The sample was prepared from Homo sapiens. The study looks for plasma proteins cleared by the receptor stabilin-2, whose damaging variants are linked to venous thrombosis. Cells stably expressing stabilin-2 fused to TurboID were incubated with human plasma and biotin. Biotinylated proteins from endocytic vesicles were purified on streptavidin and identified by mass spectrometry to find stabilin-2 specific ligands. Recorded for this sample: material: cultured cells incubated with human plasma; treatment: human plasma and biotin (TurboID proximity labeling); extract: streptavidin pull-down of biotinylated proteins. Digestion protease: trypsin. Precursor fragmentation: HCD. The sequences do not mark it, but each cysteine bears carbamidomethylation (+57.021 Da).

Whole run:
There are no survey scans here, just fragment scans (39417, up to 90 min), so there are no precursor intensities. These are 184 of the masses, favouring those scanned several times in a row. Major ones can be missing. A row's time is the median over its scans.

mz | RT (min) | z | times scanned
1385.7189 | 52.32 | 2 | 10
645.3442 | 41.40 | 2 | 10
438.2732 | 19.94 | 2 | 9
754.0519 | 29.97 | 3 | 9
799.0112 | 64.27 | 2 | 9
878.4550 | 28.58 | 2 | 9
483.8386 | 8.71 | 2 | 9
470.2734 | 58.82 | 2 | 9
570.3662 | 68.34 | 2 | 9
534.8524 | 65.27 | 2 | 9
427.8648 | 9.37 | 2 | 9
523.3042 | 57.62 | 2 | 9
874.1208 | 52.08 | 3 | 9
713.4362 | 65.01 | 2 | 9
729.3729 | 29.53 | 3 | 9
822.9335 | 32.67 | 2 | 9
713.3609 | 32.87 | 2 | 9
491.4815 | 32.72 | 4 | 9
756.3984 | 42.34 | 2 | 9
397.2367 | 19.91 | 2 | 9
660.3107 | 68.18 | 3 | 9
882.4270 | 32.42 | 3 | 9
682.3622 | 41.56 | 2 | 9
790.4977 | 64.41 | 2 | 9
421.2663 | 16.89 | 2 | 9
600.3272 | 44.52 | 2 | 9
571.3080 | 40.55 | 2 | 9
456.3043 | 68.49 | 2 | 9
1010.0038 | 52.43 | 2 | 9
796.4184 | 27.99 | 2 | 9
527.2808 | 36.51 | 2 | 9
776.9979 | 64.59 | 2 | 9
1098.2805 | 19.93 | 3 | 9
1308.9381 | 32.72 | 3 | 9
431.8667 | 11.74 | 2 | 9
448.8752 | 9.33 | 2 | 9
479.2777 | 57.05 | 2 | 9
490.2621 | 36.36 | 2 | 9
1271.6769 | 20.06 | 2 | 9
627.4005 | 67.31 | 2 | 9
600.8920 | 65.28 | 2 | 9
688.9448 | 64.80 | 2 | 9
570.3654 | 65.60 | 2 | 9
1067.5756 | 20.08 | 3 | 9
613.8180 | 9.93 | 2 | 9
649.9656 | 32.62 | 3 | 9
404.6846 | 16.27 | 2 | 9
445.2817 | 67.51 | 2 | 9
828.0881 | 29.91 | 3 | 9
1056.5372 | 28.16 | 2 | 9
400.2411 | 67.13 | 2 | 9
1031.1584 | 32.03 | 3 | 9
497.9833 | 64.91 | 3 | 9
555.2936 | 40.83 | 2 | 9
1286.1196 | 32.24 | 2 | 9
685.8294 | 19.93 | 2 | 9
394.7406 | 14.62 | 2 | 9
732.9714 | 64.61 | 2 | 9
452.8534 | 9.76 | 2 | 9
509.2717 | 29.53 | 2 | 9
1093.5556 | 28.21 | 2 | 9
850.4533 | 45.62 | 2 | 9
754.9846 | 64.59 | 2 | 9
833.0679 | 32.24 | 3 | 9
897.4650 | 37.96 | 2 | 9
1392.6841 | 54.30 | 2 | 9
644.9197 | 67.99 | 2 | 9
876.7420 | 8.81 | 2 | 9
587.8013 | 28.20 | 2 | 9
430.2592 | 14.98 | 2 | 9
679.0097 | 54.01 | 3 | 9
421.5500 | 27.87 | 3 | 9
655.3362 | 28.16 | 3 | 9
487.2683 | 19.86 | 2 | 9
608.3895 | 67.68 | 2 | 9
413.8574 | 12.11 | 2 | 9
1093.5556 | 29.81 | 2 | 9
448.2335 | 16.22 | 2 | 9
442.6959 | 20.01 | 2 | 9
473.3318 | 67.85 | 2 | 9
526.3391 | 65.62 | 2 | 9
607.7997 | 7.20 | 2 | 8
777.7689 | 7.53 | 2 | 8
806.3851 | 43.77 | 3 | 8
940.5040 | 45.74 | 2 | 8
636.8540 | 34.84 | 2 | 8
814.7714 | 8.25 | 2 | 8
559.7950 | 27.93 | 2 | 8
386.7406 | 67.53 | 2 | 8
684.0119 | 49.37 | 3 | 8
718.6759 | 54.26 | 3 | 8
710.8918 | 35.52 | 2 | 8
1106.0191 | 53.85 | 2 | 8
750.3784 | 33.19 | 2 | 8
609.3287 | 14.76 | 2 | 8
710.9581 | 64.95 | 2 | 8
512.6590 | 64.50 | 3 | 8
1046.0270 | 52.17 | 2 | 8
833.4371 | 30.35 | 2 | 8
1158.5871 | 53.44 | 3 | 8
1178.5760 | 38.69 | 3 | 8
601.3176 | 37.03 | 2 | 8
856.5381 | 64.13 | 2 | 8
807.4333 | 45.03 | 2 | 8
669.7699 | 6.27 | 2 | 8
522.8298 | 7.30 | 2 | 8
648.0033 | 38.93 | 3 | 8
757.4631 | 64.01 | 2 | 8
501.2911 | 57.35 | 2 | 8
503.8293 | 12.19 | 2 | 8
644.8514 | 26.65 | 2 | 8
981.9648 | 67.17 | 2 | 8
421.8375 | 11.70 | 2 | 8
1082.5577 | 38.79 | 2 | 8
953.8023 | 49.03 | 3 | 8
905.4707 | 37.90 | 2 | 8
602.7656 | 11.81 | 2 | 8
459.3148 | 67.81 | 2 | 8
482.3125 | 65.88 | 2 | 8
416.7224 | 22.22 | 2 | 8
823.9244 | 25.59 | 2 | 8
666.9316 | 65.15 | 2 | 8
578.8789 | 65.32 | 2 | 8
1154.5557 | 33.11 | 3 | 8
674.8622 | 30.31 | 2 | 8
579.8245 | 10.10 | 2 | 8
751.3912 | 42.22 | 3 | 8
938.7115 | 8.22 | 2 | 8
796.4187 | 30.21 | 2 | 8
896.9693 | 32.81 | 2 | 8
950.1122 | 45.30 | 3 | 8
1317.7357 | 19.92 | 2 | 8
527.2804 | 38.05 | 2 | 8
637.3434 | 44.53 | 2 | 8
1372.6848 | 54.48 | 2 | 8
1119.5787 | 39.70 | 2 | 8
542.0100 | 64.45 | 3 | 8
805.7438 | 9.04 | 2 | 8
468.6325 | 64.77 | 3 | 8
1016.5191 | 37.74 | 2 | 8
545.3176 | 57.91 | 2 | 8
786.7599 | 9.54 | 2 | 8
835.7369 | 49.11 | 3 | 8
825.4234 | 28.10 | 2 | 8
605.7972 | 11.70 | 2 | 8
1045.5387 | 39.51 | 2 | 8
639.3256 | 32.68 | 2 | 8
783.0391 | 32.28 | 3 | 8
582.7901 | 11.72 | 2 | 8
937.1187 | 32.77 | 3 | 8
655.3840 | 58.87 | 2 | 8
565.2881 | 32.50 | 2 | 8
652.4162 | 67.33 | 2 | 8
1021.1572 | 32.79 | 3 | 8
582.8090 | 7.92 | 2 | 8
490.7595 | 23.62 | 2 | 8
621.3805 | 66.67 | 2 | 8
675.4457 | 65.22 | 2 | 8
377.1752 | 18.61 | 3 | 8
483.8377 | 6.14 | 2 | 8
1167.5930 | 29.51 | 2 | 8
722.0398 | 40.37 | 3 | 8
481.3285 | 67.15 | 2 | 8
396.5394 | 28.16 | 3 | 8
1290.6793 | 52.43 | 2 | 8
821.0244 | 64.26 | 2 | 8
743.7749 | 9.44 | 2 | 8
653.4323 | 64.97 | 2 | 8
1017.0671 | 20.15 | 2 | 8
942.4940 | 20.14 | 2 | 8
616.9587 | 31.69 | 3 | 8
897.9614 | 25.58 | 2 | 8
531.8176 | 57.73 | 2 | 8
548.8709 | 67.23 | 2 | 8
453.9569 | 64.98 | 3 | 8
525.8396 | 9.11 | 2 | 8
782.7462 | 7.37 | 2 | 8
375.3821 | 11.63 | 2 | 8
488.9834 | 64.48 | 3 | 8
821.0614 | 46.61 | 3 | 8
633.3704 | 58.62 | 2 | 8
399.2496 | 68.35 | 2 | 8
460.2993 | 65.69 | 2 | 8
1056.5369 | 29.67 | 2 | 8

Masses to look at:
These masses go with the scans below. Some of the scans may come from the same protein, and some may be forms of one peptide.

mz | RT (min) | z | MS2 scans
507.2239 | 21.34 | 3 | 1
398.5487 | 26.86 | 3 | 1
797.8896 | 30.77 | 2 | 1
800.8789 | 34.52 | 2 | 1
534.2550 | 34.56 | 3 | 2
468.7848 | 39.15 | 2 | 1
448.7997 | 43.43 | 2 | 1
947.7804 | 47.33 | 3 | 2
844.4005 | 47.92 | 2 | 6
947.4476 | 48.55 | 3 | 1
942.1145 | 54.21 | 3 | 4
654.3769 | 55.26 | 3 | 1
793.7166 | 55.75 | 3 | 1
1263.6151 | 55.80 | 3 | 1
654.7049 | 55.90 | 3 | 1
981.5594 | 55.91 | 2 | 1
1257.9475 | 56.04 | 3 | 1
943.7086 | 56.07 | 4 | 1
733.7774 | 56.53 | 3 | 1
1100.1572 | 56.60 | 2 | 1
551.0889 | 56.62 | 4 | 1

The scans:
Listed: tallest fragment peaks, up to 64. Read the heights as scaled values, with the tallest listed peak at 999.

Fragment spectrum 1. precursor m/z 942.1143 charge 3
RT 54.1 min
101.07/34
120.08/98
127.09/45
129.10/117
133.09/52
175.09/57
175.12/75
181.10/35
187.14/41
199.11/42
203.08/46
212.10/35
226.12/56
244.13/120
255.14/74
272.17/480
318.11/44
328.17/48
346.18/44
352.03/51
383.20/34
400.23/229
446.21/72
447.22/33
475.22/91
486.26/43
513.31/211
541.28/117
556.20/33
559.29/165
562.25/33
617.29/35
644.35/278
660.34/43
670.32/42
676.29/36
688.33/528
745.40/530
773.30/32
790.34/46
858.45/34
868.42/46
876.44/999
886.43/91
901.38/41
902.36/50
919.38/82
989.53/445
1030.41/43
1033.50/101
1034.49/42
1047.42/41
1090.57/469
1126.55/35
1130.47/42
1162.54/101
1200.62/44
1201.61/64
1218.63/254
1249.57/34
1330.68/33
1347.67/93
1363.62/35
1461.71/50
Annotation:
- 175.12: y1 +R
- 272.17: y2 +P
- 400.23: y3 +Q
- 513.31: y4 +L
- 644.35: y5 +M
- 745.40: y6 +T
- 876.44: y7 +M
- 989.53: y8 +I
- 1090.57: y9 +T
- 1218.63: y10 +Q
- 1347.67: y11 +E
- 1461.71: y12 +N
- 203.08: b2 +AM
- 318.11: b3 +D
- 446.21: b4 +K
- 559.29: b5 +L
- 688.33: b6 +E
- 886.43: b8 +PT
- 1033.50: b9 +F
- 1162.54: b10 +E
- 1249.57: b11 +S
- 1363.62: b12 +N
- 255.14: y2-NH3
- 383.20: y3-NH3
- 486.26: y8-H2O²⁺
- 1200.62: y10-H2O
- 1201.61: y10-NH3
- 541.28: b5-H2O
- 670.32: b6-H2O
- 868.42: b8-H2O
- 175.09: a2
- 660.34: a6
- 181.10: internal PT-H2O
- 199.11: internal PT
- 226.12: internal QP
- 244.13: internal DK
- 328.17: internal PTF-H2O
- 346.18: internal PTF
- 447.22: internal TIMT
- 475.22: internal EPTF
- 562.25: internal PTFES
- 101.07: imm Q
- 120.08: imm F
First choice: AMDKLEPTFESNNEQTIMTMLQPR
Certainty: very high, 99%
Protein: Stabilin-2 (STAB2, Q8WWQ8)

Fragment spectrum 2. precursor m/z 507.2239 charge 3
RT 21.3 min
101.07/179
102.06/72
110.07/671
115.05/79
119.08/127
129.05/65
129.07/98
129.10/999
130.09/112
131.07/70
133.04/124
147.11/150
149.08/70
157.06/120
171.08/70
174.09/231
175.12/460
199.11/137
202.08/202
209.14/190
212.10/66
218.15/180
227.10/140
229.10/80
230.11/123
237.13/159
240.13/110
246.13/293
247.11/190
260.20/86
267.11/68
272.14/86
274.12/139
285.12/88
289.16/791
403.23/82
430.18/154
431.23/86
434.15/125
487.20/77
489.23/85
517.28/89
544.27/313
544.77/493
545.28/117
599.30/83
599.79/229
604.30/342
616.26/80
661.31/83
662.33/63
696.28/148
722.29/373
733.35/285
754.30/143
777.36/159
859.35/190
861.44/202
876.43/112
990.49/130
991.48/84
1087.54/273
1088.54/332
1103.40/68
Annotation:
- 175.12: y1 +R
- 289.16: y2 +N
- 722.29: y6
- 859.35: y7 +H
- 430.18: y7²⁺
- 696.28: y11²⁺
- 661.31: b5
- 616.26: b10²⁺
- 272.14: y2-NH3
- 434.15: internal CLC
- 110.07: imm H
- 133.04: imm C(cam)
First choice: KCLCVHGTCN(deam)NR
Certainty: moderate, 75%
Lower-ranked matches: other, very low, 25%
Protein: Stabilin-2 (STAB2, Q8WWQ8), if the peptide is right

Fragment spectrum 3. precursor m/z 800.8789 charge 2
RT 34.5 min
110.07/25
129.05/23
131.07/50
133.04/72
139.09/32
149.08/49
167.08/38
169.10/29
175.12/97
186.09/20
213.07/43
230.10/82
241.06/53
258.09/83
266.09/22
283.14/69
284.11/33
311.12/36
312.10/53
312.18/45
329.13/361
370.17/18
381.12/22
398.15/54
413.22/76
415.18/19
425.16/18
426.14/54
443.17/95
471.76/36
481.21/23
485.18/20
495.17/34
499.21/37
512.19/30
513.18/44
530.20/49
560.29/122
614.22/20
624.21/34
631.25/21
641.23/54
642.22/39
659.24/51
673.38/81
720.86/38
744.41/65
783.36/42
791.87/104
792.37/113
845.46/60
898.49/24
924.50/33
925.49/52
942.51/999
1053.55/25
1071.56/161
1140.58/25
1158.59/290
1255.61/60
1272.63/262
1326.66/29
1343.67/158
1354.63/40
Annotation:
- 175.12: y1 +R
- 312.18: y2 +H
- 413.22: y3 +T
- 560.29: y4 +F
- 673.38: y5 +L
- 744.41: y6 +A
- 845.46: y7 +T
- 942.51: y8 +P
- 471.76: y8²⁺
- 1071.56: y9 +E
- 1158.59: y10 +S
- 1272.63: y11 +N
- 1343.67: y12 +A
- 720.86: y13²⁺ +P
- 258.09: b2 +CP
- 329.13: b3 +A
- 443.17: b4 +N
- 530.20: b5 +S
- 659.24: b6 +E
- 924.50: y8-H2O
- 925.49: y8-NH3
- 1053.55: y9-H2O
- 1140.58: y10-H2O
- 1255.61: y11-NH3
- 311.12: b3-H2O
- 425.16: b4-H2O
- 426.14: b4-NH3
- 512.19: b5-H2O
- 513.18: b5-NH3
- 641.23: b6-H2O
- 642.22: b6-NH3
- 133.04: a1
- 230.10: a2
- 415.18: a4
- 631.25: a6
- 791.87: precursor-H2O²⁺
- 792.37: precursor-NH3²⁺
- 169.10: internal PA
- 186.09: internal AN
- 283.14: internal PAN
- 370.17: internal PANS
- 499.21: internal PANSE
- 110.07: imm H
First choice: CPANSEPTALFTHR
Certainty: very high, 99%
Protein: Stabilin-2 (STAB2, Q8WWQ8)

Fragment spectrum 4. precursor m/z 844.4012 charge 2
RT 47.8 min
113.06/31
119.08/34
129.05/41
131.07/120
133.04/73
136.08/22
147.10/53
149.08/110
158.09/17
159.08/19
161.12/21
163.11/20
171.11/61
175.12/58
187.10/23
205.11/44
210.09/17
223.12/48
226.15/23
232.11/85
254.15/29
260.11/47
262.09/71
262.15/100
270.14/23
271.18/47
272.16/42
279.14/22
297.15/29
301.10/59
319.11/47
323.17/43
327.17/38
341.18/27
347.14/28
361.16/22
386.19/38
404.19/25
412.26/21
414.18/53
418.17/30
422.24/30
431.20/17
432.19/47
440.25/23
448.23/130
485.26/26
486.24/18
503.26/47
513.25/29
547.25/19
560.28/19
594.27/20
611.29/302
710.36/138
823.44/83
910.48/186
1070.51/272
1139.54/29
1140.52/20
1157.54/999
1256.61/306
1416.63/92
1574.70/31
Annotation:
- 175.12: y1 +R
- 262.15: y2 +S
- 448.23: y3 +W
- 611.29: y4 +Y
- 710.36: y5 +V
- 823.44: y6 +L
- 910.48: y7 +S
- 1070.51: y8 +C
- 1157.54: y9 +S
- 1256.61: y10 +V
- 1416.63: y11 +C
- 1574.70: y13 +GT
- 171.11: b2 +LG
- 272.16: b3 +T
- 432.19: b4 +C
- 158.09: y1-NH3
- 431.20: y3-NH3
- 594.27: y4-NH3
- 1139.54: y9-H2O
- 1140.52: y9-NH3
- 254.15: b3-H2O
- 414.18: b4-H2O
- 513.25: b5-H2O
- 404.19: a4
- 159.08: internal GT
- 232.11: internal CV-CO
- 260.11: internal CV
- 262.09: internal TC
- 301.10: internal GTC-H2O
- 319.11: internal GTC
- 347.14: internal CVS
- 361.16: internal TCV
- 418.17: internal GTCV
- 133.04: imm C(cam)
- 136.08: imm Y
First choice: LGTCVSCSLVYWSR
Certainty: very high, 99%
Protein: Stabilin-2 (STAB2, Q8WWQ8)

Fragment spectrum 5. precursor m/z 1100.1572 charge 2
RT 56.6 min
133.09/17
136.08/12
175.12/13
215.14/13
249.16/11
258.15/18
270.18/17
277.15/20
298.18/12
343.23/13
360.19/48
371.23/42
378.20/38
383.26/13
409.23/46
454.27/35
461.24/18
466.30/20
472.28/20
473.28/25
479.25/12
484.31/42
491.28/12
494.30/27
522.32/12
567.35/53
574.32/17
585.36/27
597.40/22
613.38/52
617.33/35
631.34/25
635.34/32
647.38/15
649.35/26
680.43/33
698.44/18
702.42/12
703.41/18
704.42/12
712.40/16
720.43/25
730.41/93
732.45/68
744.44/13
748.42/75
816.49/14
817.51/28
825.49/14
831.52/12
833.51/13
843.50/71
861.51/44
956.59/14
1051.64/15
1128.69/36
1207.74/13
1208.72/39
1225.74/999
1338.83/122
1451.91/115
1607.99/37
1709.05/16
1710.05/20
Annotation:
- 175.12: y1 +R
- 409.23: y3 +PH
- 732.45: y6 +PIL
- 831.52: y7 +V
- 1128.69: y10 +PSI
- 1225.74: y11 +P
- 613.38: y11²⁺
- 1338.83: y12 +I
- 1451.91: y13 +L
- 1607.99: y15 +GV
- 1709.05: y16 +T
- 277.15: b2 +IY
- 378.20: b3 +T
- 491.28: b4 +L
- 649.35: b6 +TG
- 748.42: b7 +V
- 861.51: b8 +L
- 1207.74: y11-H2O
- 1208.72: y11-NH3
- 360.19: b3-H2O
- 473.28: b4-H2O
- 574.32: b5-H2O
- 631.34: b6-H2O
- 730.41: b7-H2O
- 843.50: b8-H2O
- 249.16: a2
- 720.43: a7
- 833.51: a8
- 215.14: internal TL
- 258.15: internal TGV
- 270.18: internal GVL
- 298.18: internal PSI
- 371.23: internal LTGV
- 383.26: internal GVLI
- 479.25: internal YTLT
- 494.30: internal PPSIV
- 136.08: imm Y
- 1710.05: y16 13C
First choice: IYTLTGVLIPPSIVPILPHR
Certainty: high, 90%
Protein: Stabilin-2 (STAB2, Q8WWQ8)

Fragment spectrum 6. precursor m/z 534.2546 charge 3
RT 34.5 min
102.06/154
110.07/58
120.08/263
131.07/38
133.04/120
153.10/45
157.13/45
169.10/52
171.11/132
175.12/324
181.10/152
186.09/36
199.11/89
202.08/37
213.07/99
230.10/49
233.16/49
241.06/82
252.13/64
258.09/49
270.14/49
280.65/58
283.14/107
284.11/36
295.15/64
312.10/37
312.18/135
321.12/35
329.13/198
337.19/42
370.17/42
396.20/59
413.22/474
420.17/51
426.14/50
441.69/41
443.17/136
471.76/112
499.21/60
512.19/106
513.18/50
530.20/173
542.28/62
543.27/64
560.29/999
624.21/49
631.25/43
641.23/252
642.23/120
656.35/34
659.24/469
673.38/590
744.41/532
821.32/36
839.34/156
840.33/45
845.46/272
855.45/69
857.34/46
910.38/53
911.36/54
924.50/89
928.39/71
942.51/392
The same neutral mass as scan 3, at another charge and at about the same time. Shared peaks include that scan's y2, y3, y4, y5, y6, y7, y8 and y8²⁺.
Annotation:
- 175.12: y1 +R
- 312.18: y2 +H
- 413.22: y3 +T
- 560.29: y4 +F
- 280.65: y4²⁺
- 673.38: y5 +L
- 337.19: y5²⁺
- 744.41: y6 +A
- 845.46: y7 +T
- 942.51: y8 +P
- 471.76: y8²⁺
- 258.09: b2 +CP
- 329.13: b3 +A
- 443.17: b4 +N
- 530.20: b5 +S
- 659.24: b6 +E
- 857.34: b8 +PT
- 928.39: b9 +A
- 295.15: y2-NH3
- 396.20: y3-NH3
- 542.28: y4-H2O
- 543.27: y4-NH3
- 656.35: y5-NH3
- 924.50: y8-H2O
- 426.14: b4-NH3
- 512.19: b5-H2O
- 513.18: b5-NH3
- 641.23: b6-H2O
- 839.34: b8-H2O
- 910.38: b9-H2O
- 911.36: b9-NH3
- 133.04: a1
- 230.10: a2
- 631.25: a6
- 169.10: internal PA
- 171.11: internal PT-CO
- 181.10: internal PT-H2O
- 186.09: internal AN
- 199.11: internal PT
- 202.08: internal NS
- 252.13: internal PTA-H2O
- 270.14: internal PTA
- 283.14: internal PAN
- 370.17: internal PANS
- 499.21: internal PANSE
- 102.06: imm E
- 110.07: imm H
- 120.08: imm F
First choice: CPANSEPTALFTHR
Certainty: very high, 98%
Protein: Stabilin-2 (STAB2, Q8WWQ8)

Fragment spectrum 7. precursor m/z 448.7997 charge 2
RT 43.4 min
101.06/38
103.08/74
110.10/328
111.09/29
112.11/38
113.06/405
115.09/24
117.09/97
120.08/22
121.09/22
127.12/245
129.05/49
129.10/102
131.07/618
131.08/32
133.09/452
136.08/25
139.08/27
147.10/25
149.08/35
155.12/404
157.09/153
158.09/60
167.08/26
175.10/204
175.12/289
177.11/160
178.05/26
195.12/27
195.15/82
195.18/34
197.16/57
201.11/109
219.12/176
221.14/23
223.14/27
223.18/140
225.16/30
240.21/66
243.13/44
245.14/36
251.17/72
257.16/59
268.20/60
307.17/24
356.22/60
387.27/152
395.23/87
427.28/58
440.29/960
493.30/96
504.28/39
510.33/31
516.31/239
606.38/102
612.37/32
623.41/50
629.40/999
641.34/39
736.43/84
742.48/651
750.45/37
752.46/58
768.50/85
Annotation:
- 175.12: y1 +R
- 387.27: y3 +LV
- 516.31: y4 +E
- 629.40: y5 +L
- 742.48: y6 +L
- 155.12: b1 +(+26)-K
- 268.20: b2 +L
- 510.33: b4 +LE
- 623.41: b5 +L
- 158.09: y1-NH3
- 257.16: y2-NH3
- 612.37: y5-NH3
- 251.17: b2-NH3
- 493.30: b4-NH3
- 606.38: b5-NH3
- 127.12: a1
- 240.21: a2
- 440.29: precursor-NH3²⁺
- 243.13: internal LE
- 356.22: internal LLE
First choice: (+26)-KLLELVR
Certainty: high, 90%
Protein: Stabilin-2 (STAB2, Q8WWQ8)

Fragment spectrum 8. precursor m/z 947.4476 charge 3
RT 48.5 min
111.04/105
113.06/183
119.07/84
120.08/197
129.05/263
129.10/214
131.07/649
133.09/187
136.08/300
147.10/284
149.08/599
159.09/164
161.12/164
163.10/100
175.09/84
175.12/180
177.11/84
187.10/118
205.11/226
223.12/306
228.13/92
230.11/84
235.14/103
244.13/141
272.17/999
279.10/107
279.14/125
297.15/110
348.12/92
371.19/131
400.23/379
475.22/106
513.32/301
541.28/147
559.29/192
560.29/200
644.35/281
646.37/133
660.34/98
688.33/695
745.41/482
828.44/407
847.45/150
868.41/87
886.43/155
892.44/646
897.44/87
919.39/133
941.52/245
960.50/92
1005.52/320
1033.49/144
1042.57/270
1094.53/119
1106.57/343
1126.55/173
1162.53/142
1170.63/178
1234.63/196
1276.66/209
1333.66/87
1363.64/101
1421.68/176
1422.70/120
Relative to scan 1, the neutral mass is about 16.00 Da heavier. Recurring here: scan 1's b9, b10, y1, y2, y3, y4, y5 and y6. Moved by the same mass: scan 1's y7 to 892.44, y8 to 1005.52, y9 to 1106.57, y10 to 1234.63.
Annotation:
- 175.12: y1 +R
- 272.17: y2 +P
- 400.23: y3 +Q
- 513.32: y4 +L
- 644.35: y5 +M
- 745.41: y6 +T
- 892.44: y7 +M(ox)
- 1005.52: y8 +I
- 1106.57: y9 +T
- 1234.63: y10 +Q
- 559.29: b5
- 688.33: b6 +E
- 886.43: b8 +PT
- 1033.49: b9 +F
- 1162.53: b10 +E
- 828.44: y7-CH4SO
- 941.52: y8-CH4SO
- 1042.57: y9-CH4SO
- 1170.63: y10-CH4SO
- 541.28: b5-H2O
- 868.41: b8-H2O
- 175.09: a2
- 660.34: a6
- 230.11: internal QT
- 244.13: internal DK
- 475.22: internal EPTF
- 120.08: imm F
First choice: AMDKLEPTFESNNEQTIM(ox)TMLQPR
Certainty: very high, 99%
Protein: Stabilin-2 (STAB2, Q8WWQ8)

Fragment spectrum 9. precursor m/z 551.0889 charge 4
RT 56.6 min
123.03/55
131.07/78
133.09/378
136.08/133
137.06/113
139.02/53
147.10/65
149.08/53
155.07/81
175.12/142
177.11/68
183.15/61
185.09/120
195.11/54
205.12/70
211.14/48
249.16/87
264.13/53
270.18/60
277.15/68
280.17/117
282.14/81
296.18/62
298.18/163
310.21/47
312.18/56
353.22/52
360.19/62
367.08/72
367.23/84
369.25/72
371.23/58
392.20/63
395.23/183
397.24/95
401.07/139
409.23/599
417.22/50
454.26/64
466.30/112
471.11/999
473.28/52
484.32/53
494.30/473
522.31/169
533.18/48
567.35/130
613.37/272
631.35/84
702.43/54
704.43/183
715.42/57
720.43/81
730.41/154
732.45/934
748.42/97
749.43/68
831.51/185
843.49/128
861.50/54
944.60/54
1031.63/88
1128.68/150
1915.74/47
Annotation:
- 175.12: y1 +R
- 312.18: y2 +H
- 409.23: y3 +P
- 205.12: y3²⁺
- 522.31: y4 +L
- 732.45: y6 +PI
- 831.51: y7 +V
- 944.60: y8 +I
- 1031.63: y9 +S
- 1128.68: y10 +P
- 613.37: y11²⁺ +P
- 277.15: b2 +IY
- 748.42: b7
- 861.50: b8 +L
- 392.20: y3-NH3
- 715.42: y6-NH3
- 360.19: b3-H2O
- 473.28: b4-H2O
- 631.35: b6-H2O
- 730.41: b7-H2O
- 843.49: b8-H2O
- 249.16: a2
- 720.43: a7
- 183.15: internal IP-CO
- 185.09: internal PS
- 195.11: internal PP
- 211.14: internal IP
- 264.13: internal PPS-H2O
- 270.18: internal GVL
- 280.17: internal PSI-H2O
- 282.14: internal PPS
- 298.18: internal PSI
- 310.21: internal IVP
- 395.23: internal IPPS
- 397.24: internal PSIV
- 494.30: internal PPSIV
- 136.08: imm Y
First choice: IYTLTGVLIPPSIVPILPHR selected as M+2
Certainty: very high, 99%
Protein: Stabilin-2 (STAB2, Q8WWQ8)

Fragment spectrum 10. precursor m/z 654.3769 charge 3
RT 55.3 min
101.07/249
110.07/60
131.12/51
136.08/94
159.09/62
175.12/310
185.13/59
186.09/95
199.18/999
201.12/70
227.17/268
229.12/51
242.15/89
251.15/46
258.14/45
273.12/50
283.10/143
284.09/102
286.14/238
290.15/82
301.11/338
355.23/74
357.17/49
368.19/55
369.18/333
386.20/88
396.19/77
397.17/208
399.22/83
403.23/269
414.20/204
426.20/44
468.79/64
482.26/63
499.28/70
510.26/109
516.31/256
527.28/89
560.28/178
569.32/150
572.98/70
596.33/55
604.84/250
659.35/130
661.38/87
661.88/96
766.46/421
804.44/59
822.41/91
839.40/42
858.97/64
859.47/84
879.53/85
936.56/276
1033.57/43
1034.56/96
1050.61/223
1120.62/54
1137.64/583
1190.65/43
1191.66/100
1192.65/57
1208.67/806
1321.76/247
Annotation:
- 175.12: y1 +R
- 290.15: y2 +D
- 403.23: y3 +L
- 516.31: y4 +I
- 766.46: y6 +LH
- 936.56: y8 +GL
- 468.79: y8²⁺
- 1050.61: y9 +N
- 1137.64: y10 +S
- 569.32: y10²⁺
- 1208.67: y11 +A
- 604.84: y11²⁺
- 1321.76: y12 +I
- 661.38: y12²⁺
- 227.17: b2 +II
- 355.23: b3 +Q
- 527.28: b5 +GD
- 273.12: y2-NH3
- 386.20: y3-NH3
- 499.28: y4-NH3
- 1033.57: y9-NH3
- 1120.62: y10-NH3
- 596.33: y11-NH3²⁺
- 858.97: y16-H2O²⁺
- 859.47: y16-NH3²⁺
- 510.26: b5-NH3
- 199.18: a2
- 185.13: internal IA
- 186.09: internal QG
- 201.12: internal DI-CO
- 229.12: internal DI
- 242.15: internal IQ
- 251.15: internal LH
- 286.14: internal GDI
- 301.11: internal QGD
- 399.22: internal GDII
- 414.20: internal IQGD
- 101.07: imm Q
- 110.07: imm H
- 661.88: y12²⁺ 13C
First choice: IIQGDIIASNGLLHILDR
Certainty: very high, 99%
Protein: Stabilin-2 (STAB2, Q8WWQ8)

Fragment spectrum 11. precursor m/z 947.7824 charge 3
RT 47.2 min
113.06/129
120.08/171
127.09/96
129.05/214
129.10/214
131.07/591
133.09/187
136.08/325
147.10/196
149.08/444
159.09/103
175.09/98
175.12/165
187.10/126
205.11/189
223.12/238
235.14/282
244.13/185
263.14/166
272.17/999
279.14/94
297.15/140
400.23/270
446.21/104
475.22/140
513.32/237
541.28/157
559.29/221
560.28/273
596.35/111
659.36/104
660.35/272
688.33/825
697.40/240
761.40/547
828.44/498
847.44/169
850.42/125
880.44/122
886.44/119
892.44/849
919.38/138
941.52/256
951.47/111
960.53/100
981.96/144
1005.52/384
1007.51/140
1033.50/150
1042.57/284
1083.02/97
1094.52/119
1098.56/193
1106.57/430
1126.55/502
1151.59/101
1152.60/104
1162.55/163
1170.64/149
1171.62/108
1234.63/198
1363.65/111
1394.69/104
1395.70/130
Annotation:
- 175.12: y1 +R
- 272.17: y2 +P
- 400.23: y3 +Q
- 513.32: y4 +L
- 660.35: y5 +M(ox)
- 761.40: y6 +T
- 892.44: y7 +M
- 1005.52: y8 +I
- 1106.57: y9 +T
- 1234.63: y10 +Q
- 446.21: b4
- 559.29: b5 +L
- 688.33: b6 +E
- 886.44: b8 +PT
- 1033.50: b9 +F
- 1162.55: b10 +E
- 596.35: y5-CH4SO
- 697.40: y6-CH4SO
- 828.44: y7-CH4SO
- 941.52: y8-CH4SO
- 1042.57: y9-CH4SO
- 1170.64: y10-CH4SO
- 541.28: b5-H2O
- 175.09: a2
- 244.13: internal DK
- 475.22: internal EPTF
- 120.08: imm F
First choice: AMDKLEPTFESNNEQTIMTM(ox)LQPR selected as M+1
Certainty: high, 95%
Protein: Stabilin-2 (STAB2, Q8WWQ8)

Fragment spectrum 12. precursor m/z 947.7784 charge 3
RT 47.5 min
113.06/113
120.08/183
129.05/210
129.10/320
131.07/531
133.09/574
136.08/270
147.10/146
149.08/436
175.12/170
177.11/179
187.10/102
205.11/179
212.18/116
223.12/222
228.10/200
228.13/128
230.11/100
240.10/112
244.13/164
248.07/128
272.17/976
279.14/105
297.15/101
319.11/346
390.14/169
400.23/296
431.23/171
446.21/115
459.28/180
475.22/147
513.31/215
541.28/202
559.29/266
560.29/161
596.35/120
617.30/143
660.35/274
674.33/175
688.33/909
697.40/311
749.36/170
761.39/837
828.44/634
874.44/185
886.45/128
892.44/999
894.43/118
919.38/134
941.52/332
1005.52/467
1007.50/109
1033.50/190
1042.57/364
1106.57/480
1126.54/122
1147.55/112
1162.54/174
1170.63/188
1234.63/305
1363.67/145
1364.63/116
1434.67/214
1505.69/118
Annotation:
- 175.12: y1 +R
- 272.17: y2 +P
- 400.23: y3 +Q
- 513.31: y4 +L
- 660.35: y5 +M(ox)
- 761.39: y6 +T
- 892.44: y7 +M
- 1005.52: y8 +I
- 1106.57: y9 +T
- 1234.63: y10 +Q
- 1363.67: y11 +E
- 446.21: b4
- 559.29: b5 +L
- 688.33: b6 +E
- 886.45: b8 +PT
- 1033.50: b9 +F
- 1162.54: b10 +E
- 596.35: y5-CH4SO
- 697.40: y6-CH4SO
- 828.44: y7-CH4SO
- 941.52: y8-CH4SO
- 1042.57: y9-CH4SO
- 1170.63: y10-CH4SO
- 541.28: b5-H2O
- 230.11: internal QT
- 244.13: internal DK
- 475.22: internal EPTF
- 120.08: imm F
First choice: AMDKLEPTFESNNEQTIMTM(ox)LQPR selected as M+1
Certainty: moderate, 70%
Lower-ranked matches: AMDKLEPTFESNN(deam)EQTIMTM(ox)LQPR, very low, 15%; AMDKLEPTFESN(deam)NEQTIMTM(ox)LQPR, very low, 10%
Either deamidation, or the instrument picked a heavier isotope.
Protein: Stabilin-2 (STAB2, Q8WWQ8)

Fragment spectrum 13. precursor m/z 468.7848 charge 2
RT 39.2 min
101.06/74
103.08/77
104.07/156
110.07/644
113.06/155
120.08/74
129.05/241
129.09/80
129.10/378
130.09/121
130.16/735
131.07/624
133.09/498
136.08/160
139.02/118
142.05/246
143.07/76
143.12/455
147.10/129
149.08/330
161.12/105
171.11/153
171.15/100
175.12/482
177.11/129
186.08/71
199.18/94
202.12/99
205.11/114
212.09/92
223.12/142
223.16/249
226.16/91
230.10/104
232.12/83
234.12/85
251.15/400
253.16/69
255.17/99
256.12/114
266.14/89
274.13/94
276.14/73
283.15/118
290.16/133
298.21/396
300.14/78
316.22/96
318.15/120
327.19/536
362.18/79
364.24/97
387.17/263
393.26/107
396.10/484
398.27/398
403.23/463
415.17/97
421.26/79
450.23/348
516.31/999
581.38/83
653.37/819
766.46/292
Compared with scan 10, this peptide measures about 1024.55 Da lighter. Shared peaks include scan 10's y1, y3, y4 and y6.
Annotation:
- 175.12: y1 +R
- 403.23: y3 +LD
- 516.31: y4 +I
- 653.37: y5 +H
- 327.19: y5²⁺
- 766.46: y6 +L
- 171.11: b2 +GL
- 421.26: b4 +LH
- 202.12: b4-H2O²⁺
- 143.12: a2
- 393.26: a4
- 364.24: internal LLH
- 110.07: imm H
First choice: GLLHILDR
Certainty: very high, 98%
Protein: Stabilin-2 (STAB2, Q8WWQ8)

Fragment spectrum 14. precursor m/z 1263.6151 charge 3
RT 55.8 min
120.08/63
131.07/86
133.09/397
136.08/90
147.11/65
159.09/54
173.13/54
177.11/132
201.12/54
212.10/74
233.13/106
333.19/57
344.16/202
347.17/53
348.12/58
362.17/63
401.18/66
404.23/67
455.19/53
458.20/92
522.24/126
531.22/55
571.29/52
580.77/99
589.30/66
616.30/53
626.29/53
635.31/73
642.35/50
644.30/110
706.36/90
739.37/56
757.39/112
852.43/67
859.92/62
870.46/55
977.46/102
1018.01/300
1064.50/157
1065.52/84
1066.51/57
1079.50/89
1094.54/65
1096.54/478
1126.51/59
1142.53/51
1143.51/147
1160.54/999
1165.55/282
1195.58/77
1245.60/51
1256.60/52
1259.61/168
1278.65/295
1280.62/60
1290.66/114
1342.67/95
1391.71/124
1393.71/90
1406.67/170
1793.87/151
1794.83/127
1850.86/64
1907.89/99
Annotation:
- 147.11: y1 +K
- 522.24: y4 +NNM(ox)
- 635.31: y5 +L
- 706.36: y6 +A
- 1160.54: y10
- 580.77: y10²⁺
- 1259.61: y11 +V
- 1406.67: y12 +F
- 201.12: b2 +SL
- 1094.54: b10
- 1278.65: b12 +AL
- 1393.71: b13 +D
- 1793.87: b17
- 1850.86: b18 +G
- 1907.89: b19 +G
- 1096.54: y10-CH4SO
- 1142.53: y10-H2O
- 1143.51: y10-NH3
- 1342.67: y12-CH4SO
- 1126.51: b22-NH3²⁺
- 1256.60: b24-NH3²⁺
- 173.13: a2
- 212.10: internal PN
- 344.16: internal PYT-H2O
- 362.17: internal PYT
- 455.19: internal PNNE
- 120.08: imm F
- 136.08: imm Y
First choice: SLLEETNLGHALDEDGVGGPYTIFVPNNEALNNM(ox)K selected as M+1
Certainty: high, 90%
Protein: Stabilin-2 (STAB2, Q8WWQ8)

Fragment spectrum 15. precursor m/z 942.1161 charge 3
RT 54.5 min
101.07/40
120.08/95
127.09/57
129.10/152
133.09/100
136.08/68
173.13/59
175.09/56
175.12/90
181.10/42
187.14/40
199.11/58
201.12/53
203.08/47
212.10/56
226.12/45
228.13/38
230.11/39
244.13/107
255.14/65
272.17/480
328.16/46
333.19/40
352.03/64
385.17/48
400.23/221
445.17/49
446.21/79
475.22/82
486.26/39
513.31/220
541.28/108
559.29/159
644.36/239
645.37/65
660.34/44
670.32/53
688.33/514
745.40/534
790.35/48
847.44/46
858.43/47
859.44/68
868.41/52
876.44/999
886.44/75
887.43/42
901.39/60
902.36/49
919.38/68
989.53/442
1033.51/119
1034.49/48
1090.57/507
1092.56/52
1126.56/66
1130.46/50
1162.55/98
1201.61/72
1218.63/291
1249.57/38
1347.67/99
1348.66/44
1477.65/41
The same precursor as scan 1 and at about the same time. Shared peaks include scan 1's y4, y5, y6, y7, y8, y9, y10 and y11.
Annotation:
- 175.12: y1 +R
- 272.17: y2 +P
- 400.23: y3 +Q
- 513.31: y4 +L
- 644.36: y5 +M
- 745.40: y6 +T
- 876.44: y7 +M
- 989.53: y8 +I
- 1090.57: y9 +T
- 1218.63: y10 +Q
- 1347.67: y11 +E
- 203.08: b2 +AM
- 446.21: b4 +DK
- 559.29: b5 +L
- 688.33: b6 +E
- 886.44: b8 +PT
- 1033.51: b9 +F
- 1162.55: b10 +E
- 1249.57: b11 +S
- 255.14: y2-NH3
- 858.43: y7-H2O
- 1201.61: y10-NH3
- 541.28: b5-H2O
- 670.32: b6-H2O
- 175.09: a2
- 660.34: a6
- 181.10: internal PT-H2O
- 199.11: internal PT
- 212.10: internal QT-H2O
- 226.12: internal QP
- 230.11: internal QT
- 244.13: internal DK
- 445.17: internal ESNN
- 475.22: internal EPTF
- 486.26: internal DKLE
- 101.07: imm Q
- 120.08: imm F
First choice: AMDKLEPTFESNNEQTIMTMLQPR
Certainty: very high, 99%
Protein: Stabilin-2 (STAB2, Q8WWQ8)

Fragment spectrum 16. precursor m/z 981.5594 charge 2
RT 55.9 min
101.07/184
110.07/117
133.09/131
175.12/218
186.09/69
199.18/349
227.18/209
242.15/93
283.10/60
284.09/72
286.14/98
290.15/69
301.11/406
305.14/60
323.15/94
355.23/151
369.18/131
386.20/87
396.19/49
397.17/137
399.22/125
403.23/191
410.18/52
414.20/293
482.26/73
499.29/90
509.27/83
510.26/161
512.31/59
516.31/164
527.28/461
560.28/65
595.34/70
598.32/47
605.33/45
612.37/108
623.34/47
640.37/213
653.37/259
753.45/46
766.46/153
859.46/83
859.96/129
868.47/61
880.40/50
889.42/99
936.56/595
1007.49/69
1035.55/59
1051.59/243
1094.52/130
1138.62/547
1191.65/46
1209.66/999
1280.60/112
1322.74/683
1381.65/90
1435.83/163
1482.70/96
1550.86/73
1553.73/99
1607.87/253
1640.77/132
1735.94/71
Compared with scan 10, this peptide measures about 1.00 Da heavier. Recurring here: scan 10's b3, b5, y1, y2, y3, y4, y6 and y8. Moved by the same mass, divided by the ion's charge: scan 10's y9 to 1051.59, y10 to 1138.62, y11 to 1209.66, y11²⁺ to 605.33, y12 to 1322.74.
Annotation:
- 175.12: y1 +R
- 290.15: y2 +D
- 403.23: y3 +L
- 516.31: y4 +I
- 653.37: y5 +H
- 766.46: y6 +L
- 936.56: y8 +GL
- 1051.59: y9 +N(deam)
- 1138.62: y10 +S
- 1209.66: y11 +A
- 605.33: y11²⁺
- 1322.74: y12 +I
- 1435.83: y13 +I
- 1550.86: y14 +D
- 1607.87: y15 +G
- 1735.94: y16 +Q
- 868.47: y16²⁺
- 227.18: b2 +II
- 355.23: b3 +Q
- 527.28: b5 +GD
- 640.37: b6 +I
- 753.45: b7 +I
- 386.20: y3-NH3
- 499.29: y4-NH3
- 1191.65: y11-H2O
- 859.46: y16-H2O²⁺
- 859.96: y16-NH3²⁺
- 509.27: b5-H2O
- 510.26: b5-NH3
- 623.34: b6-NH3
- 199.18: a2
- 612.37: a6
- 186.09: internal QG
- 242.15: internal IQ
- 286.14: internal GDI
- 301.11: internal QGD
- 399.22: internal GDII
- 414.20: internal IQGD
- 101.07: imm Q
- 110.07: imm H
First choice: IIQGDIIASN(deam)GLLHILDR
Certainty: very high, 99%
Protein: Stabilin-2 (STAB2, Q8WWQ8)

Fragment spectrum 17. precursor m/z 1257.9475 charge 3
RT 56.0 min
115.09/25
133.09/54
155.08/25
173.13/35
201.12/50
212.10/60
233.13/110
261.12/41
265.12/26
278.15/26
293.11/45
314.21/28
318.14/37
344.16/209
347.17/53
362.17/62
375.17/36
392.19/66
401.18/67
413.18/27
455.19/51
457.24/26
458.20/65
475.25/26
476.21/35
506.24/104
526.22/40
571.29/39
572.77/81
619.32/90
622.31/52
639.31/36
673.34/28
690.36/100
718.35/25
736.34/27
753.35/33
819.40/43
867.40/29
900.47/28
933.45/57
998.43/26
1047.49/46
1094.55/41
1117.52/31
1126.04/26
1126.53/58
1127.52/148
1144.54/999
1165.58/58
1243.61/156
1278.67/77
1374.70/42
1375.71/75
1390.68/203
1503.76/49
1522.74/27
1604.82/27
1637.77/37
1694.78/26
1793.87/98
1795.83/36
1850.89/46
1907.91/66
Annotation:
- 278.15: y2 +MK
- 506.24: y4 +NN
- 619.32: y5 +L
- 690.36: y6 +A
- 819.40: y7 +E
- 933.45: y8 +N
- 1047.49: y9 +N
- 1144.54: y10 +P
- 572.77: y10²⁺
- 1243.61: y11 +V
- 622.31: y11²⁺
- 1390.68: y12 +F
- 1503.76: y13 +I
- 1604.82: y14 +T
- 201.12: b2 +SL
- 314.21: b3 +L
- 673.34: b6 +EET
- 900.47: b8 +NL
- 1094.55: b10 +GH
- 1165.58: b11 +A
- 1278.67: b12 +L
- 1522.74: b14 +DE
- 1637.77: b15 +D
- 1694.78: b16 +G
- 1793.87: b17 +V
- 1850.89: b18 +G
- 1907.91: b19 +G
- 261.12: y2-NH3
- 375.17: y3-NH3
- 1126.53: y10-H2O
- 1127.52: y10-NH3
- 753.35: b14-NH3²⁺
- 173.13: a2
- 155.08: internal GP
- 212.10: internal PN
- 265.12: internal YT
- 318.14: internal GPY
- 455.19: internal PNNE
- 475.25: internal PYTI
- 639.31: internal PNNEAL
First choice: SLLEETNLGHALDEDGVGGPYTIFVPNNEALNNMK
Certainty: very high, 99%
Protein: Stabilin-2 (STAB2, Q8WWQ8)

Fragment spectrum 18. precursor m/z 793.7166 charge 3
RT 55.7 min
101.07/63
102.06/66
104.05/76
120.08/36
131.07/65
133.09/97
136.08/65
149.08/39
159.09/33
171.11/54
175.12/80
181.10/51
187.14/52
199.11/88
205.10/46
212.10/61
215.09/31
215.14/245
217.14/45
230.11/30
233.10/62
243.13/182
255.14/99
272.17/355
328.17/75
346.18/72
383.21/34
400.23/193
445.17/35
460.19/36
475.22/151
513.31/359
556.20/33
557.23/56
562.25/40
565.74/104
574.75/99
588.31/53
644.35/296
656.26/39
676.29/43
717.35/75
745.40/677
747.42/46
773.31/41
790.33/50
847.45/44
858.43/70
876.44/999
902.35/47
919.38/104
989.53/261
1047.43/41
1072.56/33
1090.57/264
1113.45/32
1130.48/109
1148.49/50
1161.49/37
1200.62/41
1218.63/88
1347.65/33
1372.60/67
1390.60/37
Against scan 1, this peptide measures about 445.19 Da lighter. Shared peaks include that scan's y3, y4, y5, y6, y7, y8, y9 and y10. Moved by the same mass: that scan's b6 to 243.13 (b2 here), b9 to 588.31 (b5 here), b10 to 717.35 (b6 here).
Annotation:
- 175.12: y1 +R
- 272.17: y2 +P
- 400.23: y3 +Q
- 513.31: y4 +L
- 644.35: y5 +M
- 745.40: y6 +T
- 876.44: y7 +M
- 989.53: y8 +I
- 1090.57: y9 +T
- 1218.63: y10 +Q
- 243.13: b2 +LE
- 588.31: b5 +PTF
- 717.35: b6 +E
- 1161.49: b10
- 1390.60: b12 +QT
- 255.14: y2-NH3
- 383.21: y3-NH3
- 858.43: y7-H2O
- 1072.56: y9-H2O
- 1200.62: y10-H2O
- 1372.60: b12-H2O
- 215.14: a2
- 171.11: internal PT-CO
- 181.10: internal PT-H2O
- 199.11: internal PT
- 205.10: internal MT-CO
- 212.10: internal QT-H2O
- 215.09: internal MT-H2O
- 230.11: internal QT
- 233.10: internal MT
- 328.17: internal PTF-H2O
- 346.18: internal PTF
- 445.17: internal ESNN
- 475.22: internal EPTF
- 562.25: internal PTFES
- 676.29: internal PTFESN
- 101.07: imm Q
- 102.06: imm E
- 104.05: imm M
- 120.08: imm F
First choice: LEPTFESNNEQTIMTMLQPR
Certainty: very high, 99%
Protein: Stabilin-2 (STAB2, Q8WWQ8)

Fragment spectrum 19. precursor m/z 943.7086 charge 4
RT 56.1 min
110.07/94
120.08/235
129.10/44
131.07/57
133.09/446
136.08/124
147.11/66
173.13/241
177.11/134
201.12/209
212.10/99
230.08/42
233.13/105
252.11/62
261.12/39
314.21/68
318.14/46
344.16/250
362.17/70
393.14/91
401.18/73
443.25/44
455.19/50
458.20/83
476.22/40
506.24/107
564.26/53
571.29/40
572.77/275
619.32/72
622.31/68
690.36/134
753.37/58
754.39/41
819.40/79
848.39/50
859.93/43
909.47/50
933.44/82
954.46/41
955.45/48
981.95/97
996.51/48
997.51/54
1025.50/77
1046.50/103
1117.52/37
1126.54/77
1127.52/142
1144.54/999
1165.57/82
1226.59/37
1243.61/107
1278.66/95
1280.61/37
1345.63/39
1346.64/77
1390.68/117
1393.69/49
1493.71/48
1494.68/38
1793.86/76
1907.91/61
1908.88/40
The same neutral mass as scan 17, in a different charge state and at about the same time. The peaks in common include that scan's y6, y7, y8, y10, y10²⁺, y11, y11²⁺ and y12.
Annotation:
- 147.11: y1 +K
- 506.24: y4 +NNM
- 619.32: y5 +L
- 690.36: y6 +A
- 819.40: y7 +E
- 933.44: y8 +N
- 1144.54: y10 +PN
- 572.77: y10²⁺
- 1243.61: y11 +V
- 622.31: y11²⁺
- 1390.68: y12 +F
- 201.12: b2 +SL
- 314.21: b3 +L
- 443.25: b4 +E
- 1165.57: b11
- 1278.66: b12 +L
- 1393.69: b13 +D
- 1793.86: b17
- 1907.91: b19 +GG
- 954.46: b19²⁺
- 129.10: y1-H2O
- 261.12: y2-NH3
- 1126.54: y10-H2O
- 1127.52: y10-NH3
- 564.26: y10-NH3²⁺
- 1226.59: y11-NH3
- 753.37: b14-NH3²⁺
- 173.13: a2
- 212.10: internal PN
- 318.14: internal GPY
- 455.19: internal PNNE
- 110.07: imm H
- 120.08: imm F
- 136.08: imm Y
First choice: SLLEETNLGHALDEDGVGGPYTIFVPNNEALNNMK
Certainty: very high, 99%
Protein: Stabilin-2 (STAB2, Q8WWQ8)

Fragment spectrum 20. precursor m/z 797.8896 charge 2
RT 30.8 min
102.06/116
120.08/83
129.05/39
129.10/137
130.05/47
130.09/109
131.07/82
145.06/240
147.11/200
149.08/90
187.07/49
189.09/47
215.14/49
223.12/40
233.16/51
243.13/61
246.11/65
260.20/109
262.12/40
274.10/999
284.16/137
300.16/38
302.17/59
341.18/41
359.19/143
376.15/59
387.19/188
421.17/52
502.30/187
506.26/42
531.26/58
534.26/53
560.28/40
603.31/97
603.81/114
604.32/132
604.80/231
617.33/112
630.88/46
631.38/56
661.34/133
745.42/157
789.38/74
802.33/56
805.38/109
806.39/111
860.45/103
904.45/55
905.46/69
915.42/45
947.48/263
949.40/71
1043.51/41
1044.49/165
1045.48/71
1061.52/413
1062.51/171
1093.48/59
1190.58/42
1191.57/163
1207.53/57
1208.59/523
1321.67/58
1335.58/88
Annotation:
- 147.11: y1 +K
- 260.20: y2 +I
- 502.30: y4 +NQ
- 617.33: y5 +D
- 745.42: y6 +K
- 860.45: y7 +D
- 947.48: y8 +S
- 1061.52: y9 +N
- 531.26: y9²⁺
- 1208.59: y10 +F
- 604.80: y10²⁺
- 1321.67: y11 +I
- 661.34: y11²⁺
- 145.06: b2 +SG
- 274.10: b3 +E
- 387.19: b4 +I
- 534.26: b5 +F
- 1093.48: b10
- 1207.53: b11 +N
- 1335.58: b12 +Q
- 129.10: y1-H2O
- 130.09: y1-NH3
- 1043.51: y9-H2O
- 1044.49: y9-NH3
- 1190.58: y10-H2O
- 1191.57: y10-NH3
- 246.11: a3
- 359.19: a4
- 506.26: a5
- 789.38: precursor-NH3²⁺
- 187.07: internal GE
- 215.14: internal EI-CO
- 243.13: internal EI
- 262.12: internal FN
- 300.16: internal GEI
- 102.06: imm E
- 120.08: imm F
First choice: SGEIFNSDKDNQIK
Certainty: very high, 99%
Protein: Stabilin-2 (STAB2, Q8WWQ8)

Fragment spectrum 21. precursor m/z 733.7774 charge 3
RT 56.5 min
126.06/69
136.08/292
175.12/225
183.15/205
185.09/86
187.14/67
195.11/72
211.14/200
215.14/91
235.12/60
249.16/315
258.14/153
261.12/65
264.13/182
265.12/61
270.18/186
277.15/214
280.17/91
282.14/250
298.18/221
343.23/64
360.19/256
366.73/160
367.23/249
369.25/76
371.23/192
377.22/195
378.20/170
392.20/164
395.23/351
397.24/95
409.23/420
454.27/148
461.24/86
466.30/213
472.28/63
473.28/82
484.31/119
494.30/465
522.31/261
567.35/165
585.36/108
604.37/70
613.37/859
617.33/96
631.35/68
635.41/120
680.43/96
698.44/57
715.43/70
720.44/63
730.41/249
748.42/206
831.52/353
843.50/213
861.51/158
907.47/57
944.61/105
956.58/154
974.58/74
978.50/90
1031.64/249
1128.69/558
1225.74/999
The same neutral mass as scan 5, in a different charge state and at about the same time. The peaks in common include that scan's b7, b8, y1, y3, y7, y10, y11 and y11²⁺.
Annotation:
- 175.12: y1 +R
- 409.23: y3 +PH
- 522.31: y4 +L
- 366.73: y6²⁺ +PI
- 831.52: y7 +V
- 944.61: y8 +I
- 1031.64: y9 +S
- 1128.69: y10 +P
- 1225.74: y11 +P
- 613.37: y11²⁺
- 277.15: b2 +IY
- 378.20: b3 +T
- 748.42: b7
- 861.51: b8 +L
- 974.58: b9 +I
- 392.20: y3-NH3
- 715.43: y6-NH3
- 604.37: y11-H2O²⁺
- 360.19: b3-H2O
- 473.28: b4-H2O
- 631.35: b6-H2O
- 730.41: b7-H2O
- 843.50: b8-H2O
- 956.58: b9-H2O
- 249.16: a2
- 183.15: internal IP-CO
- 185.09: internal PS
- 187.14: internal TL-CO
- 195.11: internal PP
- 211.14: internal IP
- 215.14: internal TL
- 235.12: internal PH
- 258.14: internal TGV
- 264.13: internal PPS-H2O
- 265.12: internal YT
- 270.18: internal GVL
- 280.17: internal PSI-H2O
- 282.14: internal PPS
- 298.18: internal PSI
- 371.23: internal LTGV
- 395.23: internal IPPS
- 397.24: internal PSIV
- 494.30: internal PPSIV
- 136.08: imm Y
First choice: IYTLTGVLIPPSIVPILPHR
Certainty: very high, 99%
Protein: Stabilin-2 (STAB2, Q8WWQ8)

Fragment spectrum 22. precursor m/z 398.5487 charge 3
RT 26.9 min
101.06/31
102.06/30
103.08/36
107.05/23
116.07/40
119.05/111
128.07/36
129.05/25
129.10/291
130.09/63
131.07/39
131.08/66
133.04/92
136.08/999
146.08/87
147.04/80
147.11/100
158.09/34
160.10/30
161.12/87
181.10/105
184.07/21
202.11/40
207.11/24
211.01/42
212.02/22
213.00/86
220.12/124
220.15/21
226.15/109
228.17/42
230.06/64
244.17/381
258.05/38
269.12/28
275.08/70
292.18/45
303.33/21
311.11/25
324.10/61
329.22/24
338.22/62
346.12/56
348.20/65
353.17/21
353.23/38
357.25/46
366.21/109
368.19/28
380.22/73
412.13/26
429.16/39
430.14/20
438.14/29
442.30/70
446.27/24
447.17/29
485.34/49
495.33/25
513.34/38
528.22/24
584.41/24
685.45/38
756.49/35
Annotation:
- 147.11: y1 +K
- 244.17: y2 +P
- 357.25: y3 +I
- 485.34: y4 +K
- 584.41: y5 +V
- 685.45: y6 +T
- 756.49: y7 +A
- 324.10: b2 +YC
- 438.14: b3 +N
- 129.10: y1-H2O
- 130.09: y1-NH3
- 226.15: y2-H2O
- 329.22: internal TVK
- 346.12: internal CNA
- 442.30: internal TVKI
- 447.17: internal CNAT
- 133.04: imm C(cam)
- 136.08: imm Y
First choice: YCNATVKIPK
Certainty: very high, 99%
Protein: Stabilin-2 (STAB2, Q8WWQ8)

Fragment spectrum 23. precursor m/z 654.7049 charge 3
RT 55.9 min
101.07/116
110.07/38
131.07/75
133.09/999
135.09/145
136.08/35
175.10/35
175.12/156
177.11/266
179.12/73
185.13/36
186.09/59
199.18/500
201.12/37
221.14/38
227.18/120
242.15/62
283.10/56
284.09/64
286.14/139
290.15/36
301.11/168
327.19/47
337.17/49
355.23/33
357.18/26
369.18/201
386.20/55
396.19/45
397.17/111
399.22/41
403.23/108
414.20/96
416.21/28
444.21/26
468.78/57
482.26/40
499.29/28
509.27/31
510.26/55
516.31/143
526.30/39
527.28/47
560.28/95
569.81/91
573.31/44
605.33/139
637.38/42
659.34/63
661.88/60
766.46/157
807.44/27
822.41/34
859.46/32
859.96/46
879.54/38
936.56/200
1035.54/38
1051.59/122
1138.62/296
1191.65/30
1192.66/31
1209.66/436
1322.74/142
Same neutral mass as scan 16, in a different charge state and at about the same time. The peaks in common include scan 16's y4, y6, y8, y9, y10, y11, y11²⁺ and y12.
Annotation:
- 175.12: y1 +R
- 290.15: y2 +D
- 403.23: y3 +L
- 516.31: y4 +I
- 327.19: y5²⁺ +H
- 766.46: y6 +L
- 879.54: y7 +L
- 936.56: y8 +G
- 468.78: y8²⁺
- 1051.59: y9 +N(deam)
- 526.30: y9²⁺
- 1138.62: y10 +S
- 569.81: y10²⁺
- 1209.66: y11 +A
- 605.33: y11²⁺
- 1322.74: y12 +I
- 661.88: y12²⁺
- 227.18: b2 +II
- 355.23: b3 +Q
- 527.28: b5 +GD
- 386.20: y3-NH3
- 499.29: y4-NH3
- 1191.65: y11-H2O
- 859.46: y16-H2O²⁺
- 859.96: y16-NH3²⁺
- 509.27: b5-H2O
- 510.26: b5-NH3
- 199.18: a2
- 185.13: internal IA
- 186.09: internal QG
- 242.15: internal IQ
- 286.14: internal GDI
- 301.11: internal QGD
- 399.22: internal GDII
- 414.20: internal IQGD
- 101.07: imm Q
- 110.07: imm H
- 1192.66: y11-H2O 13C
First choice: IIQGDIIASN(deam)GLLHILDR
Certainty: very high, 99%
Protein: Stabilin-2 (STAB2, Q8WWQ8)

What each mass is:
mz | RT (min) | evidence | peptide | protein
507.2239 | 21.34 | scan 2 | KCLCVHGTCN(deam)NR (uncertain) | STAB2, if the peptide is right
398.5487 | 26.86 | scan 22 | YCNATVKIPK | STAB2
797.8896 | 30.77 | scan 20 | SGEIFNSDKDNQIK | STAB2
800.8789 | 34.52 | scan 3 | CPANSEPTALFTHR | STAB2
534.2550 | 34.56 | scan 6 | CPANSEPTALFTHR | STAB2
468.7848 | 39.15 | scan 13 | GLLHILDR | STAB2
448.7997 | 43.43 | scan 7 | (+26)-KLLELVR | STAB2
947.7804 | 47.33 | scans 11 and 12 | AMDKLEPTFESNNEQTIMTM(ox)LQPR selected as M+1 | STAB2
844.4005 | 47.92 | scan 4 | LGTCVSCSLVYWSR | STAB2
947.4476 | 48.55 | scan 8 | AMDKLEPTFESNNEQTIM(ox)TMLQPR | STAB2
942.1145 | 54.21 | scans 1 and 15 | AMDKLEPTFESNNEQTIMTMLQPR | STAB2
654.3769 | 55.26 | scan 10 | IIQGDIIASNGLLHILDR | STAB2
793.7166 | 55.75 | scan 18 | LEPTFESNNEQTIMTMLQPR | STAB2
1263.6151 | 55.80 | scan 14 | SLLEETNLGHALDEDGVGGPYTIFVPNNEALNNM(ox)K selected as M+1 | STAB2
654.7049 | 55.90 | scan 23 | IIQGDIIASN(deam)GLLHILDR | STAB2
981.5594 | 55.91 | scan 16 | IIQGDIIASN(deam)GLLHILDR | STAB2
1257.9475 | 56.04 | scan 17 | SLLEETNLGHALDEDGVGGPYTIFVPNNEALNNMK | STAB2
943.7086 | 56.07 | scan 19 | SLLEETNLGHALDEDGVGGPYTIFVPNNEALNNMK | STAB2
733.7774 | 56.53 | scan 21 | IYTLTGVLIPPSIVPILPHR | STAB2
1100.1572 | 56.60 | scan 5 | IYTLTGVLIPPSIVPILPHR | STAB2
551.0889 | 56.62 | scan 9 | IYTLTGVLIPPSIVPILPHR selected as M+2 | STAB2

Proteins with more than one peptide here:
- Scans 1, 3, 4, 5, 6, 7, 8, 9, 10, 11, 12, 13, 14, 15, 16, 17, 18, 19, 20, 21, 22 and 23: 11 peptides of Stabilin-2 (STAB2, Q8WWQ8). These scans cover residues 461-474, 486-527, 533-567, 582-588, 645-664, 674-701 and 718-727 of its 2551 residues. Scan 2 may belong here too.